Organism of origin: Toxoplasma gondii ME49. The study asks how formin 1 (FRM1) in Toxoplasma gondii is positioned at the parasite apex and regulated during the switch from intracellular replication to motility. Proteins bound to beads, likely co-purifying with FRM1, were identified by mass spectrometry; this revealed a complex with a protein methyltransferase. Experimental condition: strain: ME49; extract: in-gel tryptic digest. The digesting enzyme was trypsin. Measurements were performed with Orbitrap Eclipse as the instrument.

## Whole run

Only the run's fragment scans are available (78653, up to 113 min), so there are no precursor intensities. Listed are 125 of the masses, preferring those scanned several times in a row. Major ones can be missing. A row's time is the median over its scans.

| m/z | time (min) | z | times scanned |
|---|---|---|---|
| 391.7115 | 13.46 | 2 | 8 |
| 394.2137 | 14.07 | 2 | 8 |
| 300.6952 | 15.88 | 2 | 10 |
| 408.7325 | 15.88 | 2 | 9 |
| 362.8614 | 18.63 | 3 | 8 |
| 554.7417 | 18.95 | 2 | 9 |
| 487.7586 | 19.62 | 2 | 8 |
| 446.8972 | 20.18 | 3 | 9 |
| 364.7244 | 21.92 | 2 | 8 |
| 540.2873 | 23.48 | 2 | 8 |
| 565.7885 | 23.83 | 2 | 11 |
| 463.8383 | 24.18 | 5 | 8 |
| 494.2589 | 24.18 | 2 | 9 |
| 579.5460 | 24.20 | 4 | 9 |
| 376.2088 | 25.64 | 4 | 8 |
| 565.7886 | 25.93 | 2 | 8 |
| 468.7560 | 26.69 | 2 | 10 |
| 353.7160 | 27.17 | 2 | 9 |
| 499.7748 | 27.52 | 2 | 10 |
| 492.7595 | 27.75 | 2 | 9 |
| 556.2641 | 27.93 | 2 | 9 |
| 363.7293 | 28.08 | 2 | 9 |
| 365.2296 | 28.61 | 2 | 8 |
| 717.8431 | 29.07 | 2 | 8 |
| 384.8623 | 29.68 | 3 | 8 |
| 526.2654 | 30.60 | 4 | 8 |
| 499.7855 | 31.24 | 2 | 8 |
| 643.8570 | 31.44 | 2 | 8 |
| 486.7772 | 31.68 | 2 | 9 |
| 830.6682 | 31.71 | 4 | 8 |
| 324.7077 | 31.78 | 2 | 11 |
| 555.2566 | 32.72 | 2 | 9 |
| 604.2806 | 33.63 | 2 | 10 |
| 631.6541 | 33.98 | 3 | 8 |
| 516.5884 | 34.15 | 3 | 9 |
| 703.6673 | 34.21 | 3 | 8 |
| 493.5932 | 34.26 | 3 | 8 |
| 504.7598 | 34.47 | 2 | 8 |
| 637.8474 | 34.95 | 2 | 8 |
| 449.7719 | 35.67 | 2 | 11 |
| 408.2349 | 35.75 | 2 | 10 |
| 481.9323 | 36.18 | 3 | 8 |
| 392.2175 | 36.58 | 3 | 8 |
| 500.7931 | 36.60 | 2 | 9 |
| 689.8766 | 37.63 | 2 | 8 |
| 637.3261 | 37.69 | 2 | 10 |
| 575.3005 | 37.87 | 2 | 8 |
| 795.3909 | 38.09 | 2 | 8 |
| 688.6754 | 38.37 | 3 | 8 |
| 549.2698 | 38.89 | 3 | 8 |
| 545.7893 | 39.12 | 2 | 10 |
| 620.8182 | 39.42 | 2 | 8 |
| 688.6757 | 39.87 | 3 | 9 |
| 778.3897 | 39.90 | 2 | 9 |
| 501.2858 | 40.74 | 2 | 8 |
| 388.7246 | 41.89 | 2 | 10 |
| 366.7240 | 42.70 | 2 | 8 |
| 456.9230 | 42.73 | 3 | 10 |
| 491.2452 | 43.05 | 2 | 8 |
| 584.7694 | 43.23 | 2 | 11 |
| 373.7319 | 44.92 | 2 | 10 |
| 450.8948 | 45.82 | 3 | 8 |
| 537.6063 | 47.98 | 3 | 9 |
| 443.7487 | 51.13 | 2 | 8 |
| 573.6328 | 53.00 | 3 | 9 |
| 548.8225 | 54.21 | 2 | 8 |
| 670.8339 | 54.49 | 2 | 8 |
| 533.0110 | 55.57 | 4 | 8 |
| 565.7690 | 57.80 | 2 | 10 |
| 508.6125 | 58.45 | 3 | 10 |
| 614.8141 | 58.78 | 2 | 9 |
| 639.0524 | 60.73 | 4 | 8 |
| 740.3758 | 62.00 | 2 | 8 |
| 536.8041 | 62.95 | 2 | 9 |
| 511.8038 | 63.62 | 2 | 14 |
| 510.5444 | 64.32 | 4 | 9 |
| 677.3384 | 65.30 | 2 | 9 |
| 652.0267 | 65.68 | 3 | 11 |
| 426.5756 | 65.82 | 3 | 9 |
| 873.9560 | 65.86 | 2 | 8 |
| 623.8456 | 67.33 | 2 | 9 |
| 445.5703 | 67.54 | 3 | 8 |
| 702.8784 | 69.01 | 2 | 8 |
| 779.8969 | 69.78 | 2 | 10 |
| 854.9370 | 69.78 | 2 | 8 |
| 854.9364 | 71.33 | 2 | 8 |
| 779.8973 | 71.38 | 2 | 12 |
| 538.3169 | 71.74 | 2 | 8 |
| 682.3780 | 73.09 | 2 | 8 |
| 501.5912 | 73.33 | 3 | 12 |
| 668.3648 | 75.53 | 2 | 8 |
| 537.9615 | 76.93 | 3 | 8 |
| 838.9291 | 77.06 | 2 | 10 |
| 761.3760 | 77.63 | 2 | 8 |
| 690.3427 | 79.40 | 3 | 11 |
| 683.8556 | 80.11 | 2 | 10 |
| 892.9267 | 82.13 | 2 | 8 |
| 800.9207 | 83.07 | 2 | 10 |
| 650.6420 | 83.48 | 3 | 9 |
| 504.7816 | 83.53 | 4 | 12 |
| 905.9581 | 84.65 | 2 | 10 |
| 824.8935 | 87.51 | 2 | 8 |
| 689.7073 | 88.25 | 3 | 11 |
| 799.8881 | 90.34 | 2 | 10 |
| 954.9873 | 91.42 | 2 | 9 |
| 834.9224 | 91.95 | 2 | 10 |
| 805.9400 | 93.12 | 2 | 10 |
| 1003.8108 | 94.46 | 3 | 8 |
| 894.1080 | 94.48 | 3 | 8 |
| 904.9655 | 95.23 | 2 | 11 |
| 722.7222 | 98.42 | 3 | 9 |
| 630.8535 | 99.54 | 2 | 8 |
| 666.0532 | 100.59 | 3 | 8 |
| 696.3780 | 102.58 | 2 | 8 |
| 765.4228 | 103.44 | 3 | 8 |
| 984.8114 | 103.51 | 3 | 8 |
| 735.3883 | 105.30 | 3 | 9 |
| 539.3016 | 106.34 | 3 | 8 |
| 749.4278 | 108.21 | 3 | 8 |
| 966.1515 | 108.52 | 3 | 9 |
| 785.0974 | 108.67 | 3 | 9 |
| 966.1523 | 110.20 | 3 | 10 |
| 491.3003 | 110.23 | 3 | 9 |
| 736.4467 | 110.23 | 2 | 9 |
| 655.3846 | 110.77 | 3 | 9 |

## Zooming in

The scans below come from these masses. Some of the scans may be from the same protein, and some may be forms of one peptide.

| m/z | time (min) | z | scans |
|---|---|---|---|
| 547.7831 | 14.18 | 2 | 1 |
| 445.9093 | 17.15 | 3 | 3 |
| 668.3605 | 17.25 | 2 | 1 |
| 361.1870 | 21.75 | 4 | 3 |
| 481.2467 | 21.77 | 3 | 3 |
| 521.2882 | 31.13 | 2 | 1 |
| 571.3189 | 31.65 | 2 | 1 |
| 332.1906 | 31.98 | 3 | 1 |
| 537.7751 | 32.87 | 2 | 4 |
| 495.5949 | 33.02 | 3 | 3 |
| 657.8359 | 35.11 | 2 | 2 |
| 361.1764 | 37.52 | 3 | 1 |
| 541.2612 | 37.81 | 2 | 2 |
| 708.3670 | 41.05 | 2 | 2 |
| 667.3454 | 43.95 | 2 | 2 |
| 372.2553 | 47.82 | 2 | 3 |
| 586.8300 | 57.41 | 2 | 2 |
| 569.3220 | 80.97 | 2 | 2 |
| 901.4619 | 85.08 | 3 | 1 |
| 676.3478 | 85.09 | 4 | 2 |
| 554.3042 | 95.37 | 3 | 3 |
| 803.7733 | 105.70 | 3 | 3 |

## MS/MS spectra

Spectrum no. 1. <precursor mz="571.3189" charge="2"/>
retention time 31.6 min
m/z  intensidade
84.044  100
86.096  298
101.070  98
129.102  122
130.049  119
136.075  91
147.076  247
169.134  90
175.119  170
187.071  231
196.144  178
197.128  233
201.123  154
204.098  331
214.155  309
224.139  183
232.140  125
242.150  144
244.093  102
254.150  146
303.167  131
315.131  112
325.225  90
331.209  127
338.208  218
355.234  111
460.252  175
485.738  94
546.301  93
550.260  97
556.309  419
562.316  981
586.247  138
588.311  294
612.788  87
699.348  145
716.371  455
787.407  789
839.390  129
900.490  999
Proposed sequence: QLLAQQEVGR
Posterior probability: 99%
Annotated peaks: 175.119 -> y1, 232.140 -> y2, 331.209 -> y3, 460.252 -> y4, 588.311 -> y5, 716.371 -> y6, 787.407 -> y7, 900.490 -> y8, 242.150 -> b2, 355.234 -> b3, 699.348 -> y6-NH3, 224.139 -> b2-H2O, 338.208 -> b3-NH3, 101.070 -> a1, 214.155 -> a2, 562.316 -> parent-H2O++, 84.044 -> immonium E-H2O, 86.096 -> immonium L/I

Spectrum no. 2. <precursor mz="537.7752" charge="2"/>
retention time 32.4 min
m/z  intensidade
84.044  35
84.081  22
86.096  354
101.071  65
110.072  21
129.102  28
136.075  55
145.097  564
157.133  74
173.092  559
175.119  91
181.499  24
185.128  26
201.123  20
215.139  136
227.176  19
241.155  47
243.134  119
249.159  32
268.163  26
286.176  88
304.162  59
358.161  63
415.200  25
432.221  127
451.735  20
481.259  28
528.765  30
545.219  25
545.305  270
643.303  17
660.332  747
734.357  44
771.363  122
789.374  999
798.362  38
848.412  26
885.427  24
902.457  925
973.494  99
Proposed sequence: TALEDIQER
Posterior probability: 99%
Annotated peaks: 175.119 -> y1, 304.162 -> y2, 432.221 -> y3, 545.305 -> y4, 660.332 -> y5, 789.374 -> y6, 902.457 -> y7, 451.735 -> y7++, 973.494 -> y8, 173.092 -> b2, 286.176 -> b3, 643.303 -> y5-NH3, 771.363 -> y6-H2O, 885.427 -> y7-NH3, 268.163 -> b3-H2O, 145.097 -> a2, 528.765 -> parent-H2O++, 157.133 -> internal AL-CO, 185.128 -> internal AL, 215.139 -> internal LE-CO, 243.134 -> internal LE, 358.161 -> internal LED, 84.044 -> immonium E-H2O, 86.096 -> immonium L/I, 101.071 -> immonium Q

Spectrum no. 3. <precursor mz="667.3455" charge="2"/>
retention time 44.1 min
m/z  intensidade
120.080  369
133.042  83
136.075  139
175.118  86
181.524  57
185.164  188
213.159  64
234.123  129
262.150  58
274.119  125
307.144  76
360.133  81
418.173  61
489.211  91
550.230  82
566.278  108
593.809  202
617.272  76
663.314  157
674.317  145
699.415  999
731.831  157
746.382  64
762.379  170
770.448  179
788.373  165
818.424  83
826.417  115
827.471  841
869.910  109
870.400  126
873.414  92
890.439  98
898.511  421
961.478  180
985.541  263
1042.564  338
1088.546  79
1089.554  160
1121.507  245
Proposed sequence: GSFGSAGAPVAAVSR
Posterior probability: 99%
Annotated peaks: 175.118 -> y1, 262.150 -> y2, 699.415 -> y7, 770.448 -> y8, 827.471 -> y9, 898.511 -> y10, 985.541 -> y11, 1042.564 -> y12, 274.119 -> b3-H2O, 418.173 -> b5-H2O, 489.211 -> b6-H2O, 617.272 -> b8-H2O, 120.080 -> immonium F
Apparently also in the isolation window: VLC[Carbamidomethyl]AQVLNEC[Carbamidomethyl]K (2+, m/z 667.34): 213.159 -> b2, 307.144 -> y2, 550.230 -> y4, 663.314 -> y5, 762.379 -> y6, 890.439 -> y7, 961.478 -> y8, 1121.507 -> y9

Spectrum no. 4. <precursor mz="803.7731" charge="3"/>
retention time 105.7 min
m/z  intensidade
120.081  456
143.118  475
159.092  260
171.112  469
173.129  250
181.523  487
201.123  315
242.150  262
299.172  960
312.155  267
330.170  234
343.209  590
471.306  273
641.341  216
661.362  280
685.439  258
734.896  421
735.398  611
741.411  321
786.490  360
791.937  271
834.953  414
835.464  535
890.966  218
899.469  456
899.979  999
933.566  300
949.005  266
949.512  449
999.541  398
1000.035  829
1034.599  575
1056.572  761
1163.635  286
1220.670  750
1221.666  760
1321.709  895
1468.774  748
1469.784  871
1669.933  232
Proposed sequence: GLQLTVESIFTGETFTLTKPAR
Posterior probability: 99%
Annotated peaks: 343.209 -> y3, 471.306 -> y4, 685.439 -> y6, 786.490 -> y7, 933.566 -> y8, 1034.599 -> y9, 1163.635 -> y10, 1220.670 -> y11, 1321.709 -> y12, 661.362 -> y12++, 1468.774 -> y13, 734.896 -> y13++, 834.953 -> y15++, 899.469 -> y16++, 949.005 -> y17++, 999.541 -> y18++, 171.112 -> b2, 299.172 -> b3, 741.411 -> b7, 890.966 -> y16-NH3++, 143.118 -> a2, 173.129 -> internal TV-CO, 201.123 -> internal TV, 242.150 -> internal LQ, 120.081 -> immonium F, 735.398 -> y13++ iso1, 949.512 -> y17++ iso1, 1000.035 -> y18++ iso1, 1221.666 -> y11 iso1, 1469.784 -> y13 iso1

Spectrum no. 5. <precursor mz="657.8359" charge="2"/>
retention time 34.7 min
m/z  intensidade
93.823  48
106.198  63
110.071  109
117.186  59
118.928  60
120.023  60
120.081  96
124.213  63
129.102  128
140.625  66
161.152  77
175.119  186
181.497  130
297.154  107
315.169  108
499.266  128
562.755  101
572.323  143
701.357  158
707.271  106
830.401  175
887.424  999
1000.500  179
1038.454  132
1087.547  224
Proposed sequence: AGVSLGEETGPAAR
Posterior probability: 99%
Annotated peaks: 175.119 -> y1, 572.323 -> y6, 701.357 -> y7, 830.401 -> y8, 887.424 -> y9, 1000.500 -> y10, 1087.547 -> y11, 315.169 -> b4, 297.154 -> b4-H2O

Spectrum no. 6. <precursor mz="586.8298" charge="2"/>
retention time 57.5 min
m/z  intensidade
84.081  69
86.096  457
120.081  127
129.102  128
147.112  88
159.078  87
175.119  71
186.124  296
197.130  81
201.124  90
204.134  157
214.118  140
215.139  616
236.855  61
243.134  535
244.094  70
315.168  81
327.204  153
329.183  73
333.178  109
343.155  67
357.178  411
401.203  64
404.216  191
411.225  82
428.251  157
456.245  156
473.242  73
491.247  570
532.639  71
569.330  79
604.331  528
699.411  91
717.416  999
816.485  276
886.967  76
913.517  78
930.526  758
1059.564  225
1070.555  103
Proposed sequence: LENVLLSAEGK
Posterior probability: 99%
Annotated peaks: 147.112 -> y1, 204.134 -> y2, 333.178 -> y3, 404.216 -> y4, 491.247 -> y5, 604.331 -> y6, 717.416 -> y7, 816.485 -> y8, 930.526 -> y9, 1059.564 -> y10, 243.134 -> b2, 357.178 -> b3, 456.245 -> b4, 569.330 -> b5, 129.102 -> y1-H2O, 186.124 -> y2-H2O, 315.168 -> y3-H2O, 699.411 -> y7-H2O, 215.139 -> a2, 329.183 -> a3, 428.251 -> a4, 159.078 -> internal SA, 201.124 -> internal LS, 214.118 -> internal NV, 244.094 -> internal EN, 327.204 -> internal NVL, 401.203 -> internal LSAE, 84.081 -> immonium K-NH3, 86.096 -> immonium L/I

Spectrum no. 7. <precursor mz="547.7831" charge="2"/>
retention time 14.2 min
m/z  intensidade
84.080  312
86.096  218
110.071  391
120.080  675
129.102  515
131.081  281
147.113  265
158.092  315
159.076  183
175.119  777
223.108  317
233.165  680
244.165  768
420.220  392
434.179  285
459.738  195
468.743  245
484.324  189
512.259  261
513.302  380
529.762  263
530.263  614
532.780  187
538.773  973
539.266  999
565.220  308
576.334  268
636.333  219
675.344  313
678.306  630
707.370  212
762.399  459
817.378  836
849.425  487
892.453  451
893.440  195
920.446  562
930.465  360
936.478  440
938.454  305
Proposed sequence: FLREESSAR
Posterior probability: 99%
Annotated peaks: 175.119 -> y1, 420.220 -> y4, 678.306 -> y6, 675.344 -> b5, 920.446 -> b8, 158.092 -> y1-NH3, 817.378 -> y7-NH3, 930.465 -> y8-NH3, 233.165 -> a2, 892.453 -> a8, 538.773 -> parent-H2O++, 539.266 -> parent-NH3++, 131.081 -> internal SA-CO, 159.076 -> internal SA, 86.096 -> immonium L/I, 120.080 -> immonium F

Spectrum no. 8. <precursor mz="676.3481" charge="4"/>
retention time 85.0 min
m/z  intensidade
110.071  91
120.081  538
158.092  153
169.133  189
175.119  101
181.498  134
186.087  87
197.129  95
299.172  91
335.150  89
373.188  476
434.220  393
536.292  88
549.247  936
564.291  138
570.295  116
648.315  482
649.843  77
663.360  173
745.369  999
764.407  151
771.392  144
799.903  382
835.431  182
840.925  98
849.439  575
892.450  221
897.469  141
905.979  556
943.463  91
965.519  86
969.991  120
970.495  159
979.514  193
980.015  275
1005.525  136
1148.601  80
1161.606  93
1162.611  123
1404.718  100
Proposed sequence: NALQHVTPETALEHGVLFPVDVC[Carbamidomethyl]R
Posterior probability: 99%
Annotated peaks: 175.119 -> y1, 335.150 -> y2, 434.220 -> y3, 549.247 -> y4, 648.315 -> y5, 745.369 -> y6, 373.188 -> y6++, 1005.525 -> y8, 1161.606 -> y10, 649.843 -> y11++, 969.991 -> y17++, 186.087 -> b2, 299.172 -> b3, 564.291 -> b5, 663.360 -> b6, 764.407 -> b7, 1404.718 -> b13, 771.392 -> b14++, 799.903 -> b15++, 849.439 -> b16++, 905.979 -> b17++, 979.514 -> b18++, 840.925 -> b16-NH3++, 897.469 -> b17-NH3++, 158.092 -> a2, 536.292 -> a5, 169.133 -> internal PV-CO, 197.129 -> internal PV, 110.071 -> immonium H, 120.081 -> immonium F, 970.495 -> y17++ iso1, 980.015 -> b18++ iso1, 1162.611 -> y10 iso1

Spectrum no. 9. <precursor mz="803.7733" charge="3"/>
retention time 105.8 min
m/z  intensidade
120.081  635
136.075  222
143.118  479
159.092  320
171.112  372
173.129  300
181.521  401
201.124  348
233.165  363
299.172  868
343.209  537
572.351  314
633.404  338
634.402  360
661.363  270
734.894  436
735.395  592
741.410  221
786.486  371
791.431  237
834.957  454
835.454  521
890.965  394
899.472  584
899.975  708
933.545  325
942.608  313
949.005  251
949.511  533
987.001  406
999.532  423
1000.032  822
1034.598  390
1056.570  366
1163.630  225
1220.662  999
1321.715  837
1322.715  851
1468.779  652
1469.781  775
The same precursor as scan 4 and at about the same time. Recurring here: that scan's y12, y12++, y13, y13++, y15++, y16++, y17++ and y18++.
Proposed sequence: GLQLTVESIFTGETFTLTKPAR
Posterior probability: 99%
Annotated peaks: 343.209 -> y3, 572.351 -> y5, 786.486 -> y7, 933.545 -> y8, 1034.598 -> y9, 1163.630 -> y10, 1220.662 -> y11, 1321.715 -> y12, 661.363 -> y12++, 1468.779 -> y13, 734.894 -> y13++, 791.431 -> y14++, 834.957 -> y15++, 899.472 -> y16++, 949.005 -> y17++, 999.532 -> y18++, 171.112 -> b2, 299.172 -> b3, 741.410 -> b7, 890.965 -> y16-NH3++, 143.118 -> a2, 173.129 -> internal TV-CO, 201.124 -> internal TV, 120.081 -> immonium F, 735.395 -> y13++ iso1, 835.454 -> y15++ iso1, 899.975 -> y16++ iso1, 949.511 -> y17++ iso1, 1000.032 -> y18++ iso1, 1322.715 -> y12 iso1, 1469.781 -> y13 iso1

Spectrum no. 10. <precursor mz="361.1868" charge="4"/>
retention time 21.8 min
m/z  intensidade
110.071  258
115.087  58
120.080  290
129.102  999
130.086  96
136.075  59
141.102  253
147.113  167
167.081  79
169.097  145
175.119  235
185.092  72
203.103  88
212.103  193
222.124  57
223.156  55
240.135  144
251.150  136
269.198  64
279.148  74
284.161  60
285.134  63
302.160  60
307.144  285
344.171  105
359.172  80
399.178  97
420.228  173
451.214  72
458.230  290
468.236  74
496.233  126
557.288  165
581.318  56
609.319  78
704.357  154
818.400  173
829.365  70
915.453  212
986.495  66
Proposed sequence: TEKPAPNFHLC[Carbamidomethyl]K
Posterior probability: 99%
Annotated peaks: 147.113 -> y1, 307.144 -> y2, 420.228 -> y3, 557.288 -> y4, 279.148 -> y4++, 704.357 -> y5, 818.400 -> y6, 915.453 -> y7, 458.230 -> y7++, 986.495 -> y8, 129.102 -> y1-H2O, 130.086 -> y1-NH3, 344.171 -> y5-NH3++, 203.103 -> a2, 141.102 -> internal PA-CO, 169.097 -> internal PA, 212.103 -> internal PN, 223.156 -> internal HL-CO, 251.150 -> internal HL, 285.134 -> internal FH, 359.172 -> internal PNF, 399.178 -> internal NFH, 496.233 -> internal PNFH, 609.319 -> internal PNFHL, 110.071 -> immonium H, 120.080 -> immonium F

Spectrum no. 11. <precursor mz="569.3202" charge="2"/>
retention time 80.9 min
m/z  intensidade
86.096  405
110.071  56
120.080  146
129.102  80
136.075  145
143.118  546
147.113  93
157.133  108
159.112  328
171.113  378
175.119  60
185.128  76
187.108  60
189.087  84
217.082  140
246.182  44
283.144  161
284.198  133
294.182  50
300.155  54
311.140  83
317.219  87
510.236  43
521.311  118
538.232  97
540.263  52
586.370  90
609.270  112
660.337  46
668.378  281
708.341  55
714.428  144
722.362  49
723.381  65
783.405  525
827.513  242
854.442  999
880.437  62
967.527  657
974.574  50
Proposed sequence: AVIADFGFAVK
Posterior probability: 99%
Annotated peaks: 147.113 -> y1, 246.182 -> y2, 317.219 -> y3, 521.311 -> y5, 668.378 -> y6, 783.405 -> y7, 854.442 -> y8, 967.527 -> y9, 171.113 -> b2, 284.198 -> b3, 129.102 -> y1-H2O, 143.118 -> a2, 157.133 -> internal IA-CO, 185.128 -> internal IA, 300.155 -> internal IAD, 86.096 -> immonium L/I, 120.080 -> immonium F

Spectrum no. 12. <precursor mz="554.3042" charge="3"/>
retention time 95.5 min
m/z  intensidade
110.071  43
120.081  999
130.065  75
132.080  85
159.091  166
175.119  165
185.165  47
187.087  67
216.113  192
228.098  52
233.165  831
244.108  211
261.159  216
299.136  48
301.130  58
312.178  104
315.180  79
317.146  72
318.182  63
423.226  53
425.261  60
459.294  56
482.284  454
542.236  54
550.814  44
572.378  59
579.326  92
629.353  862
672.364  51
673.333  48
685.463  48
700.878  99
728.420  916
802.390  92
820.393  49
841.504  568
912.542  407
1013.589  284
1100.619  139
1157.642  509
Proposed sequence: FLGWGSTAIVFGLHR
Posterior probability: 99%
Annotated peaks: 175.119 -> y1, 312.178 -> y2, 425.261 -> y3, 482.284 -> y4, 629.353 -> y5, 315.180 -> y5++, 728.420 -> y6, 841.504 -> y7, 912.542 -> y8, 1013.589 -> y9, 1100.619 -> y10, 550.814 -> y10++, 1157.642 -> y11, 579.326 -> y11++, 672.364 -> y12++, 700.878 -> y13++, 261.159 -> b2, 318.182 -> b3, 820.393 -> b8, 802.390 -> b8-H2O, 233.165 -> a2, 216.113 -> internal GW-CO, 244.108 -> internal GW, 301.130 -> internal GWG, 317.146 -> internal GSTA, 110.071 -> immonium H, 120.081 -> immonium F, 159.091 -> immonium W

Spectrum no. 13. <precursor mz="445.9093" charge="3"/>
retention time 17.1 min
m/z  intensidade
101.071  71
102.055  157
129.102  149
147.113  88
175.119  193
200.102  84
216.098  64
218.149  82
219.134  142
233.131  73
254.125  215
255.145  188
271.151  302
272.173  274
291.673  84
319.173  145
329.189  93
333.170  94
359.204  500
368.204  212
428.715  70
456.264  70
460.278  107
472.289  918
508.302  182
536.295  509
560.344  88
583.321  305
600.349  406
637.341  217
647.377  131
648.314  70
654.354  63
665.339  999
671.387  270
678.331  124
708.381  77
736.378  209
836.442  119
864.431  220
Proposed sequence: NRPPAEAQLSPR
Posterior probability: 99%
Annotated peaks: 175.119 -> y1, 272.173 -> y2, 359.204 -> y3, 472.289 -> y4, 600.349 -> y5, 671.387 -> y6, 271.151 -> b2, 368.204 -> b3, 233.131 -> b4++, 536.295 -> b5, 665.339 -> b6, 333.170 -> b6++, 736.378 -> b7, 864.431 -> b8, 255.145 -> y2-NH3, 583.321 -> y5-NH3, 291.673 -> y5-H2O++, 654.354 -> y6-NH3, 254.125 -> b2-NH3, 648.314 -> b6-NH3, 508.302 -> a5, 637.341 -> a6, 708.381 -> a7, 836.442 -> a8, 200.102 -> internal AQ, 101.071 -> immonium Q, 102.055 -> immonium E

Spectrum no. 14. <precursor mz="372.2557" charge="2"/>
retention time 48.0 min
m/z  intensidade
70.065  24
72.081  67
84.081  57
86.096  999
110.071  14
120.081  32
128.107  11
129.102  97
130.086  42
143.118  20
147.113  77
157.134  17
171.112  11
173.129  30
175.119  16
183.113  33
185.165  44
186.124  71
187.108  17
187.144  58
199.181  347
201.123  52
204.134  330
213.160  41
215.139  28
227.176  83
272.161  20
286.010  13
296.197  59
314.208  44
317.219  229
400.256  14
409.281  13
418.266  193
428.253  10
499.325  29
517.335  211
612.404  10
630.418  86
Proposed sequence: LLVTLGK
Posterior probability: 98%
Annotated peaks: 147.113 -> y1, 204.134 -> y2, 317.219 -> y3, 418.266 -> y4, 517.335 -> y5, 630.418 -> y6, 227.176 -> b2, 129.102 -> y1-H2O, 130.086 -> y1-NH3, 186.124 -> y2-H2O, 187.108 -> y2-NH3, 400.256 -> y4-H2O, 201.123 -> y4-NH3++, 499.325 -> y5-H2O, 612.404 -> y6-H2O, 409.281 -> b4-H2O, 199.181 -> a2, 143.118 -> internal LG-CO, 171.112 -> internal LG, 185.165 -> internal LV-CO, 187.144 -> internal TL-CO, 213.160 -> internal LV, 215.139 -> internal TL, 272.161 -> internal TLG, 296.197 -> internal LVT-H2O, 314.208 -> internal LVT, 72.081 -> immonium V, 84.081 -> immonium K-NH3, 86.096 -> immonium L/I

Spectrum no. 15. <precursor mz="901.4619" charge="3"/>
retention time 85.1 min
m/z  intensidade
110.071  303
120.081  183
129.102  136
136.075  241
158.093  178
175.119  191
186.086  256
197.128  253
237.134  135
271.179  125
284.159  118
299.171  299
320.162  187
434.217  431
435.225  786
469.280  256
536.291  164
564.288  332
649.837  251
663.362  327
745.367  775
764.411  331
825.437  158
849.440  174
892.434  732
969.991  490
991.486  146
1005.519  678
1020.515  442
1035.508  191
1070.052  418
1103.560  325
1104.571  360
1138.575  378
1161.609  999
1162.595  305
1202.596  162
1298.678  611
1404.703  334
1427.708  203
Same neutral mass as scan 8, at another charge and at about the same time. Recurring here: that scan's b16++, y1, y3, y6, y8, y10, y11++ and y17++.
Proposed sequence: NALQHVTPETALEHGVLFPVDVC[Carbamidomethyl]R
Posterior probability: 99%
Annotated peaks: 175.119 -> y1, 434.217 -> y3, 745.367 -> y6, 892.434 -> y7, 1005.519 -> y8, 1104.571 -> y9, 1161.609 -> y10, 1298.678 -> y11, 649.837 -> y11++, 1427.708 -> y12, 969.991 -> y17++, 1020.515 -> y18++, 1070.052 -> y19++, 1138.575 -> y20++, 1202.596 -> y21++, 186.086 -> b2, 299.171 -> b3, 564.288 -> b5, 663.362 -> b6, 764.411 -> b7, 1162.595 -> b11, 1404.703 -> b13, 849.440 -> b16++, 158.093 -> a2, 271.179 -> a3, 536.291 -> a5, 197.128 -> internal PV, 237.134 -> internal HV, 110.071 -> immonium H, 120.081 -> immonium F

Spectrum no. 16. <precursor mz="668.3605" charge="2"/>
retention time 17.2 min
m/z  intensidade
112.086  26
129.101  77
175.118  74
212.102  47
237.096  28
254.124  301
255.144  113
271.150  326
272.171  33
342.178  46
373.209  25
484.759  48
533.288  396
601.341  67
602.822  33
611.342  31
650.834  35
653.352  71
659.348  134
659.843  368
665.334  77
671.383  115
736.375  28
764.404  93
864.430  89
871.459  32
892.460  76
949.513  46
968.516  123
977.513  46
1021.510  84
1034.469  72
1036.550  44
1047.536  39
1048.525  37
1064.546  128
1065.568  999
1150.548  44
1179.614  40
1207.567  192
Same neutral mass as scan 13, at another charge and at about the same time. Recurring here: scan 13's b2, b6, b7, b8, y1, y2 and y6.
Proposed sequence: NRPPAEAQLSPR
Posterior probability: 99%
Annotated peaks: 175.118 -> y1, 272.171 -> y2, 671.383 -> y6, 871.459 -> y8, 968.516 -> y9, 484.759 -> y9++, 1065.568 -> y10, 533.288 -> y10++, 611.342 -> y11++, 271.150 -> b2, 665.334 -> b6, 736.375 -> b7, 864.430 -> b8, 977.513 -> b9, 1064.546 -> b10, 255.144 -> y2-NH3, 342.178 -> y3-NH3, 602.822 -> y11-NH3++, 254.124 -> b2-NH3, 949.513 -> a9, 1036.550 -> a10, 659.348 -> parent-H2O++, 659.843 -> parent-NH3++, 112.086 -> immonium R-NH3

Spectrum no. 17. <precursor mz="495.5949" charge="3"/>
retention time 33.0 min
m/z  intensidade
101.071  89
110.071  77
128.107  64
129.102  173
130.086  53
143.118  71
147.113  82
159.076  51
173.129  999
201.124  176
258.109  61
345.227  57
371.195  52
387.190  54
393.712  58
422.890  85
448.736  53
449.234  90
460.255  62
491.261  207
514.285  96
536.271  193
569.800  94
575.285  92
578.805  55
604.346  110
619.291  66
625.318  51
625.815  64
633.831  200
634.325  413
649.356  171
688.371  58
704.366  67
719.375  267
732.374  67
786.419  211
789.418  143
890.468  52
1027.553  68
Proposed sequence: SLQELQHLSSSQK
Posterior probability: 99%
Annotated peaks: 147.113 -> y1, 449.234 -> y4, 536.271 -> y5, 649.356 -> y6, 786.419 -> y7, 393.712 -> y7++, 1027.553 -> y9, 514.285 -> y9++, 578.805 -> y10++, 201.124 -> b2, 129.102 -> y1-H2O, 130.086 -> y1-NH3, 448.736 -> y8-H2O++, 569.800 -> y10-H2O++, 633.831 -> y11-H2O++, 634.325 -> y11-NH3++, 173.129 -> a2, 258.109 -> internal QE, 371.195 -> internal LQE, 101.071 -> immonium Q, 110.071 -> immonium H

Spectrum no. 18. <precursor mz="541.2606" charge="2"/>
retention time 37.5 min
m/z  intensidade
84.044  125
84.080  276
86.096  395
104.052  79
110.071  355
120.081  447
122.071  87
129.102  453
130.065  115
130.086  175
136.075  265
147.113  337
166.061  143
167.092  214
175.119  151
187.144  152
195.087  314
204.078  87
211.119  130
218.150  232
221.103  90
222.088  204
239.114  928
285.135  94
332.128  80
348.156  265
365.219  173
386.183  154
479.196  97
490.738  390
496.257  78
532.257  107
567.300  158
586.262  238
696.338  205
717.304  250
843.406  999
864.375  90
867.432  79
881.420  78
Proposed sequence: THFEAMFAK
Posterior probability: 99%
Annotated peaks: 147.113 -> y1, 218.150 -> y2, 365.219 -> y3, 496.257 -> y4, 567.300 -> y5, 696.338 -> y6, 843.406 -> y7, 490.738 -> y8++, 239.114 -> b2, 386.183 -> b3, 586.262 -> b5, 717.304 -> b6, 864.375 -> b7, 129.102 -> y1-H2O, 130.086 -> y1-NH3, 221.103 -> b2-H2O, 211.119 -> a2, 532.257 -> parent-H2O++, 285.135 -> internal HF, 332.128 -> internal EAM, 348.156 -> internal FEA, 479.196 -> internal FEAM, 84.044 -> immonium E-H2O, 84.080 -> immonium K-NH3, 104.052 -> immonium M, 110.071 -> immonium H, 120.081 -> immonium F

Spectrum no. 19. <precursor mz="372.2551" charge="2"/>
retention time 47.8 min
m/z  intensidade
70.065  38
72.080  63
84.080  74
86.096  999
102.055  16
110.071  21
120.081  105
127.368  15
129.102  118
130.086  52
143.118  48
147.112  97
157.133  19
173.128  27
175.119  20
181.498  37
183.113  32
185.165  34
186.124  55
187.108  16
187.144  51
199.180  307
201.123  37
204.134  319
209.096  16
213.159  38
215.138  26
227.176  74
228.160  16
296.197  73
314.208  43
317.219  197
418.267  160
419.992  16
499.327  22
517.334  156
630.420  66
Same precursor as scan 14 and at about the same time. The peaks in common include scan 14's b2, y1, y2, y3, y4, y5 and y6.
Proposed sequence: LLVTLGK
Posterior probability: 98%
Annotated peaks: 147.112 -> y1, 204.134 -> y2, 317.219 -> y3, 418.267 -> y4, 517.334 -> y5, 630.420 -> y6, 227.176 -> b2, 129.102 -> y1-H2O, 130.086 -> y1-NH3, 186.124 -> y2-H2O, 187.108 -> y2-NH3, 201.123 -> y4-NH3++, 499.327 -> y5-H2O, 199.180 -> a2, 185.165 -> internal LV-CO, 187.144 -> internal TL-CO, 213.159 -> internal LV, 215.138 -> internal TL, 296.197 -> internal LVT-H2O, 314.208 -> internal LVT, 72.080 -> immonium V, 84.080 -> immonium K-NH3, 86.096 -> immonium L/I

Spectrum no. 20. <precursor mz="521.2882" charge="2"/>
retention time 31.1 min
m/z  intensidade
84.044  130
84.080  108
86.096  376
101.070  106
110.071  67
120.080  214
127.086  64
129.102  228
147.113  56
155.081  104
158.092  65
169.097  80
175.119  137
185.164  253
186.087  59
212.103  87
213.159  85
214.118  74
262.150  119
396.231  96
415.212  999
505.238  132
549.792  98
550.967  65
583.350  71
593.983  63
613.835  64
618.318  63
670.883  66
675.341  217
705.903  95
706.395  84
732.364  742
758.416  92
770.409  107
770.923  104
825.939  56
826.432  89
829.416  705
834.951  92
Proposed sequence: VLPGGLNESR
Posterior probability: 99%
Annotated peaks: 175.119 -> y1, 262.150 -> y2, 505.238 -> y4, 618.318 -> y5, 675.341 -> y6, 732.364 -> y7, 829.416 -> y8, 415.212 -> y8++, 213.159 -> b2, 158.092 -> y1-NH3, 185.164 -> a2, 127.086 -> internal PG-CO, 155.081 -> internal PG, 212.103 -> internal PGG, 84.044 -> immonium E-H2O, 86.096 -> immonium L/I

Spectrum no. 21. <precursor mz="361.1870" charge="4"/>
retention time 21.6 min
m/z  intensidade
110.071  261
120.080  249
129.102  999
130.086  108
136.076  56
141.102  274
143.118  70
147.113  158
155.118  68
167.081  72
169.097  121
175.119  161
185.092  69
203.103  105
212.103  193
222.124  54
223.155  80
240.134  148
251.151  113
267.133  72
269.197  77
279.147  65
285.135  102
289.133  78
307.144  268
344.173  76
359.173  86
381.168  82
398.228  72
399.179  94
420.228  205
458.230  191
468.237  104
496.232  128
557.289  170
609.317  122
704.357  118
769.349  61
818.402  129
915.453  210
Same precursor as scan 10 and at about the same time. The peaks in common include scan 10's y2, y3, y4, y4++, y5, y6, y7 and y7++.
Proposed sequence: TEKPAPNFHLC[Carbamidomethyl]K
Posterior probability: 99%
Annotated peaks: 147.113 -> y1, 307.144 -> y2, 420.228 -> y3, 557.289 -> y4, 279.147 -> y4++, 704.357 -> y5, 818.402 -> y6, 915.453 -> y7, 458.230 -> y7++, 129.102 -> y1-H2O, 130.086 -> y1-NH3, 289.133 -> y2-H2O, 203.103 -> a2, 359.173 -> internal PNF, 399.179 -> internal NFH, 496.232 -> internal PNFH, 609.317 -> internal PNFHL, 769.349 -> internal PNFHLC[Carbamidomethyl], 110.071 -> immonium H, 120.080 -> immonium F

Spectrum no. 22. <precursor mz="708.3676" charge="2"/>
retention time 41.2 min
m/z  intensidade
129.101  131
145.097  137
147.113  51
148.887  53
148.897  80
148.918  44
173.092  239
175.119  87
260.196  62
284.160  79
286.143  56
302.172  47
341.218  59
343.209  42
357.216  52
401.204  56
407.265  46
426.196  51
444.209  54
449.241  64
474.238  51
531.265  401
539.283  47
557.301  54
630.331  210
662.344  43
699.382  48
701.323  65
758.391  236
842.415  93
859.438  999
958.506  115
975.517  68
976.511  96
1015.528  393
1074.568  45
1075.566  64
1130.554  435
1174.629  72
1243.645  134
Proposed sequence: TALDGVTQVGNANR
Posterior probability: 99%
Annotated peaks: 175.119 -> y1, 474.238 -> y4, 531.265 -> y5, 630.331 -> y6, 758.391 -> y7, 859.438 -> y8, 958.506 -> y9, 1015.528 -> y10, 1130.554 -> y11, 1243.645 -> y12, 173.092 -> b2, 401.204 -> b4, 557.301 -> b6, 842.415 -> y8-NH3, 539.283 -> b6-H2O, 145.097 -> a2

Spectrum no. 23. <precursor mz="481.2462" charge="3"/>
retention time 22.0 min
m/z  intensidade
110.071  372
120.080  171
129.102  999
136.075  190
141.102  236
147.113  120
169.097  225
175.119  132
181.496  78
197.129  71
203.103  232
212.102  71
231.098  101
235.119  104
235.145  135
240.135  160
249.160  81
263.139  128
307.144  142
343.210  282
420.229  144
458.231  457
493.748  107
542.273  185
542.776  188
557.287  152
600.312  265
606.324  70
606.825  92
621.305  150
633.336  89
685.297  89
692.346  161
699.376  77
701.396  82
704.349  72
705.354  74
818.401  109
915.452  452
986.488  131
The same neutral mass as scan 10, in a different charge state and at about the same time. Shared peaks include that scan's y2, y3, y4, y5, y6, y7, y7++ and y8.
Proposed sequence: TEKPAPNFHLC[Carbamidomethyl]K
Posterior probability: 99%
Annotated peaks: 147.113 -> y1, 307.144 -> y2, 420.229 -> y3, 557.287 -> y4, 704.349 -> y5, 818.401 -> y6, 915.452 -> y7, 458.231 -> y7++, 986.488 -> y8, 493.748 -> y8++, 542.273 -> y9++, 606.324 -> y10++, 231.098 -> b2, 129.102 -> y1-H2O, 203.103 -> a2, 141.102 -> internal PA-CO, 169.097 -> internal PA, 212.102 -> internal PN, 110.071 -> immonium H, 120.080 -> immonium F, 542.776 -> y9++ iso1, 606.825 -> y10++ iso1

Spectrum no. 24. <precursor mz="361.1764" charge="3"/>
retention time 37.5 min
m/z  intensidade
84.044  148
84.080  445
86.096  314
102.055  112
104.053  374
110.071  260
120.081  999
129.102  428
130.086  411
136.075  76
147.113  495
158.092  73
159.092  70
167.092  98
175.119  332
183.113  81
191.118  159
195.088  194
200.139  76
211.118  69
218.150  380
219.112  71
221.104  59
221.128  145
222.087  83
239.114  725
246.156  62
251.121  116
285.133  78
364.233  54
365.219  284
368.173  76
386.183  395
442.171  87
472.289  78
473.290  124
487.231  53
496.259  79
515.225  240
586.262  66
The same neutral mass as scan 18, in a different charge state and at about the same time. Shared peaks include scan 18's b2, b3, b5, y1, y2, y3 and y4.
Proposed sequence: THFEAMFAK
Posterior probability: 99%
Annotated peaks: 147.113 -> y1, 218.150 -> y2, 365.219 -> y3, 183.113 -> y3++, 496.259 -> y4, 239.114 -> b2, 386.183 -> b3, 515.225 -> b4, 586.262 -> b5, 129.102 -> y1-H2O, 130.086 -> y1-NH3, 200.139 -> y2-H2O, 221.104 -> b2-H2O, 368.173 -> b3-H2O, 211.118 -> a2, 487.231 -> a4, 191.118 -> internal FA-CO, 219.112 -> internal FA, 285.133 -> internal HF, 84.044 -> immonium E-H2O, 84.080 -> immonium K-NH3, 102.055 -> immonium E, 104.053 -> immonium M, 110.071 -> immonium H, 120.081 -> immonium F

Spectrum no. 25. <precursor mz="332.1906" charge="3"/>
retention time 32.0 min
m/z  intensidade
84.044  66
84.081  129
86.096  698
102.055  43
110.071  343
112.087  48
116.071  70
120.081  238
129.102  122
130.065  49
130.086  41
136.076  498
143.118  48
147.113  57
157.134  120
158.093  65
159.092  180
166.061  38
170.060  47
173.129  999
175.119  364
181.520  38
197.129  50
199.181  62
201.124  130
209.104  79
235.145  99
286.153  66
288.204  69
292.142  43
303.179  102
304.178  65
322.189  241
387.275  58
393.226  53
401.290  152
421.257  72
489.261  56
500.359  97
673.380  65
Proposed sequence: AIHAIWQR
Posterior probability: 99%
Annotated peaks: 175.119 -> y1, 303.179 -> y2, 489.261 -> y3, 673.380 -> y5, 322.189 -> b3, 393.226 -> b4, 158.093 -> y1-NH3, 286.153 -> y2-NH3, 304.178 -> b3-H2O, 157.134 -> a2, 209.104 -> internal HA, 84.044 -> immonium Q-NH3, 86.096 -> immonium L/I, 110.071 -> immonium H, 112.087 -> immonium R-NH3, 159.092 -> immonium W

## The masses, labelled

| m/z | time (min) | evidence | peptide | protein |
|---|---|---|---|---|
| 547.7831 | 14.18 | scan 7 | FLREESSAR | Myosin-light-chain kinase (S8EMV5) |
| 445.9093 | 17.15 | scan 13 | NRPPAEAQLSPR | Myosin-light-chain kinase (S8EMV5) |
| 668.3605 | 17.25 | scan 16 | NRPPAEAQLSPR | Myosin-light-chain kinase (S8EMV5) |
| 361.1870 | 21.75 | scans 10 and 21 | TEKPAPNFHLC[Carbamidomethyl]K | Myosin-light-chain kinase (S8EMV5) |
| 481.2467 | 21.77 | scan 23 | TEKPAPNFHLC[Carbamidomethyl]K | Myosin-light-chain kinase (S8EMV5) |
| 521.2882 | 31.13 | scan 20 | VLPGGLNESR | Mitochondrial carrier superfamily protein (A0A125YHX8) |
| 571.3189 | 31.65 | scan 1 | QLLAQQEVGR | Mitochondrial carrier superfamily protein (A0A125YHX8) |
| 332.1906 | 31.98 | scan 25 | AIHAIWQR | Mitochondrial carrier superfamily protein (A0A125YHX8) |
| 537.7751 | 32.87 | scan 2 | TALEDIQER | Myosin-light-chain kinase (S8EMV5) |
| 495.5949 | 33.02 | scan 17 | SLQELQHLSSSQK | Myosin-light-chain kinase (S8EMV5) |
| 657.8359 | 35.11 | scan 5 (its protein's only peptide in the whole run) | AGVSLGEETGPAAR | Ubiquitin carboxyl-terminal hydrolase (S8G1F0) (rests on one peptide) |
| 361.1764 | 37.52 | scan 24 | THFEAMFAK | Myosin-light-chain kinase (S8EMV5) |
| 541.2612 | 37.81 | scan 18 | THFEAMFAK | Myosin-light-chain kinase (S8EMV5) |
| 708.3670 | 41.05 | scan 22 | TALDGVTQVGNANR | Mitochondrial carrier superfamily protein (A0A125YHX8) |
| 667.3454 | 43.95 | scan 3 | GSFGSAGAPVAAVSR | Mitochondrial carrier superfamily protein (A0A125YHX8) |
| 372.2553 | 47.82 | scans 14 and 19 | LLVTLGK | Myosin-light-chain kinase (S8EMV5) |
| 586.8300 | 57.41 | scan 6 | LENVLLSAEGK | Myosin-light-chain kinase (S8EMV5) |
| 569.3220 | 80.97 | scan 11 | AVIADFGFAVK | Myosin-light-chain kinase (S8EMV5) |
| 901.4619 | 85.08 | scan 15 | NALQHVTPETALEHGVLFPVDVC[Carbamidomethyl]R | Myosin-light-chain kinase (S8EMV5) |
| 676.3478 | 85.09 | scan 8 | NALQHVTPETALEHGVLFPVDVC[Carbamidomethyl]R | Myosin-light-chain kinase (S8EMV5) |
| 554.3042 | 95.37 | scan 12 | FLGWGSTAIVFGLHR | Myosin-light-chain kinase (S8EMV5) |
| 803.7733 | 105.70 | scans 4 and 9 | GLQLTVESIFTGETFTLTKPAR | Myosin-light-chain kinase (S8EMV5) |

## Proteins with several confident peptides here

- Scans 1, 3, 20, 22 and 25: 5 peptides of Mitochondrial carrier superfamily protein (TGME49_242460, A0A125YHX8). These scans cover residues 156-170, 183-196, 242-251, 295-302 and 440-449 of its 486 residues.
- Scans 2, 4, 6, 7, 8, 9, 10, 11, 12, 13, 14, 15, 16, 17, 18, 19, 21, 23 and 24: 12 peptides of Myosin-light-chain kinase (TGME49_242118, S8EMV5). These scans cover residues 132-143, 149-194, 214-226, 228-269, 338-359 and 429-447 of its 489 residues.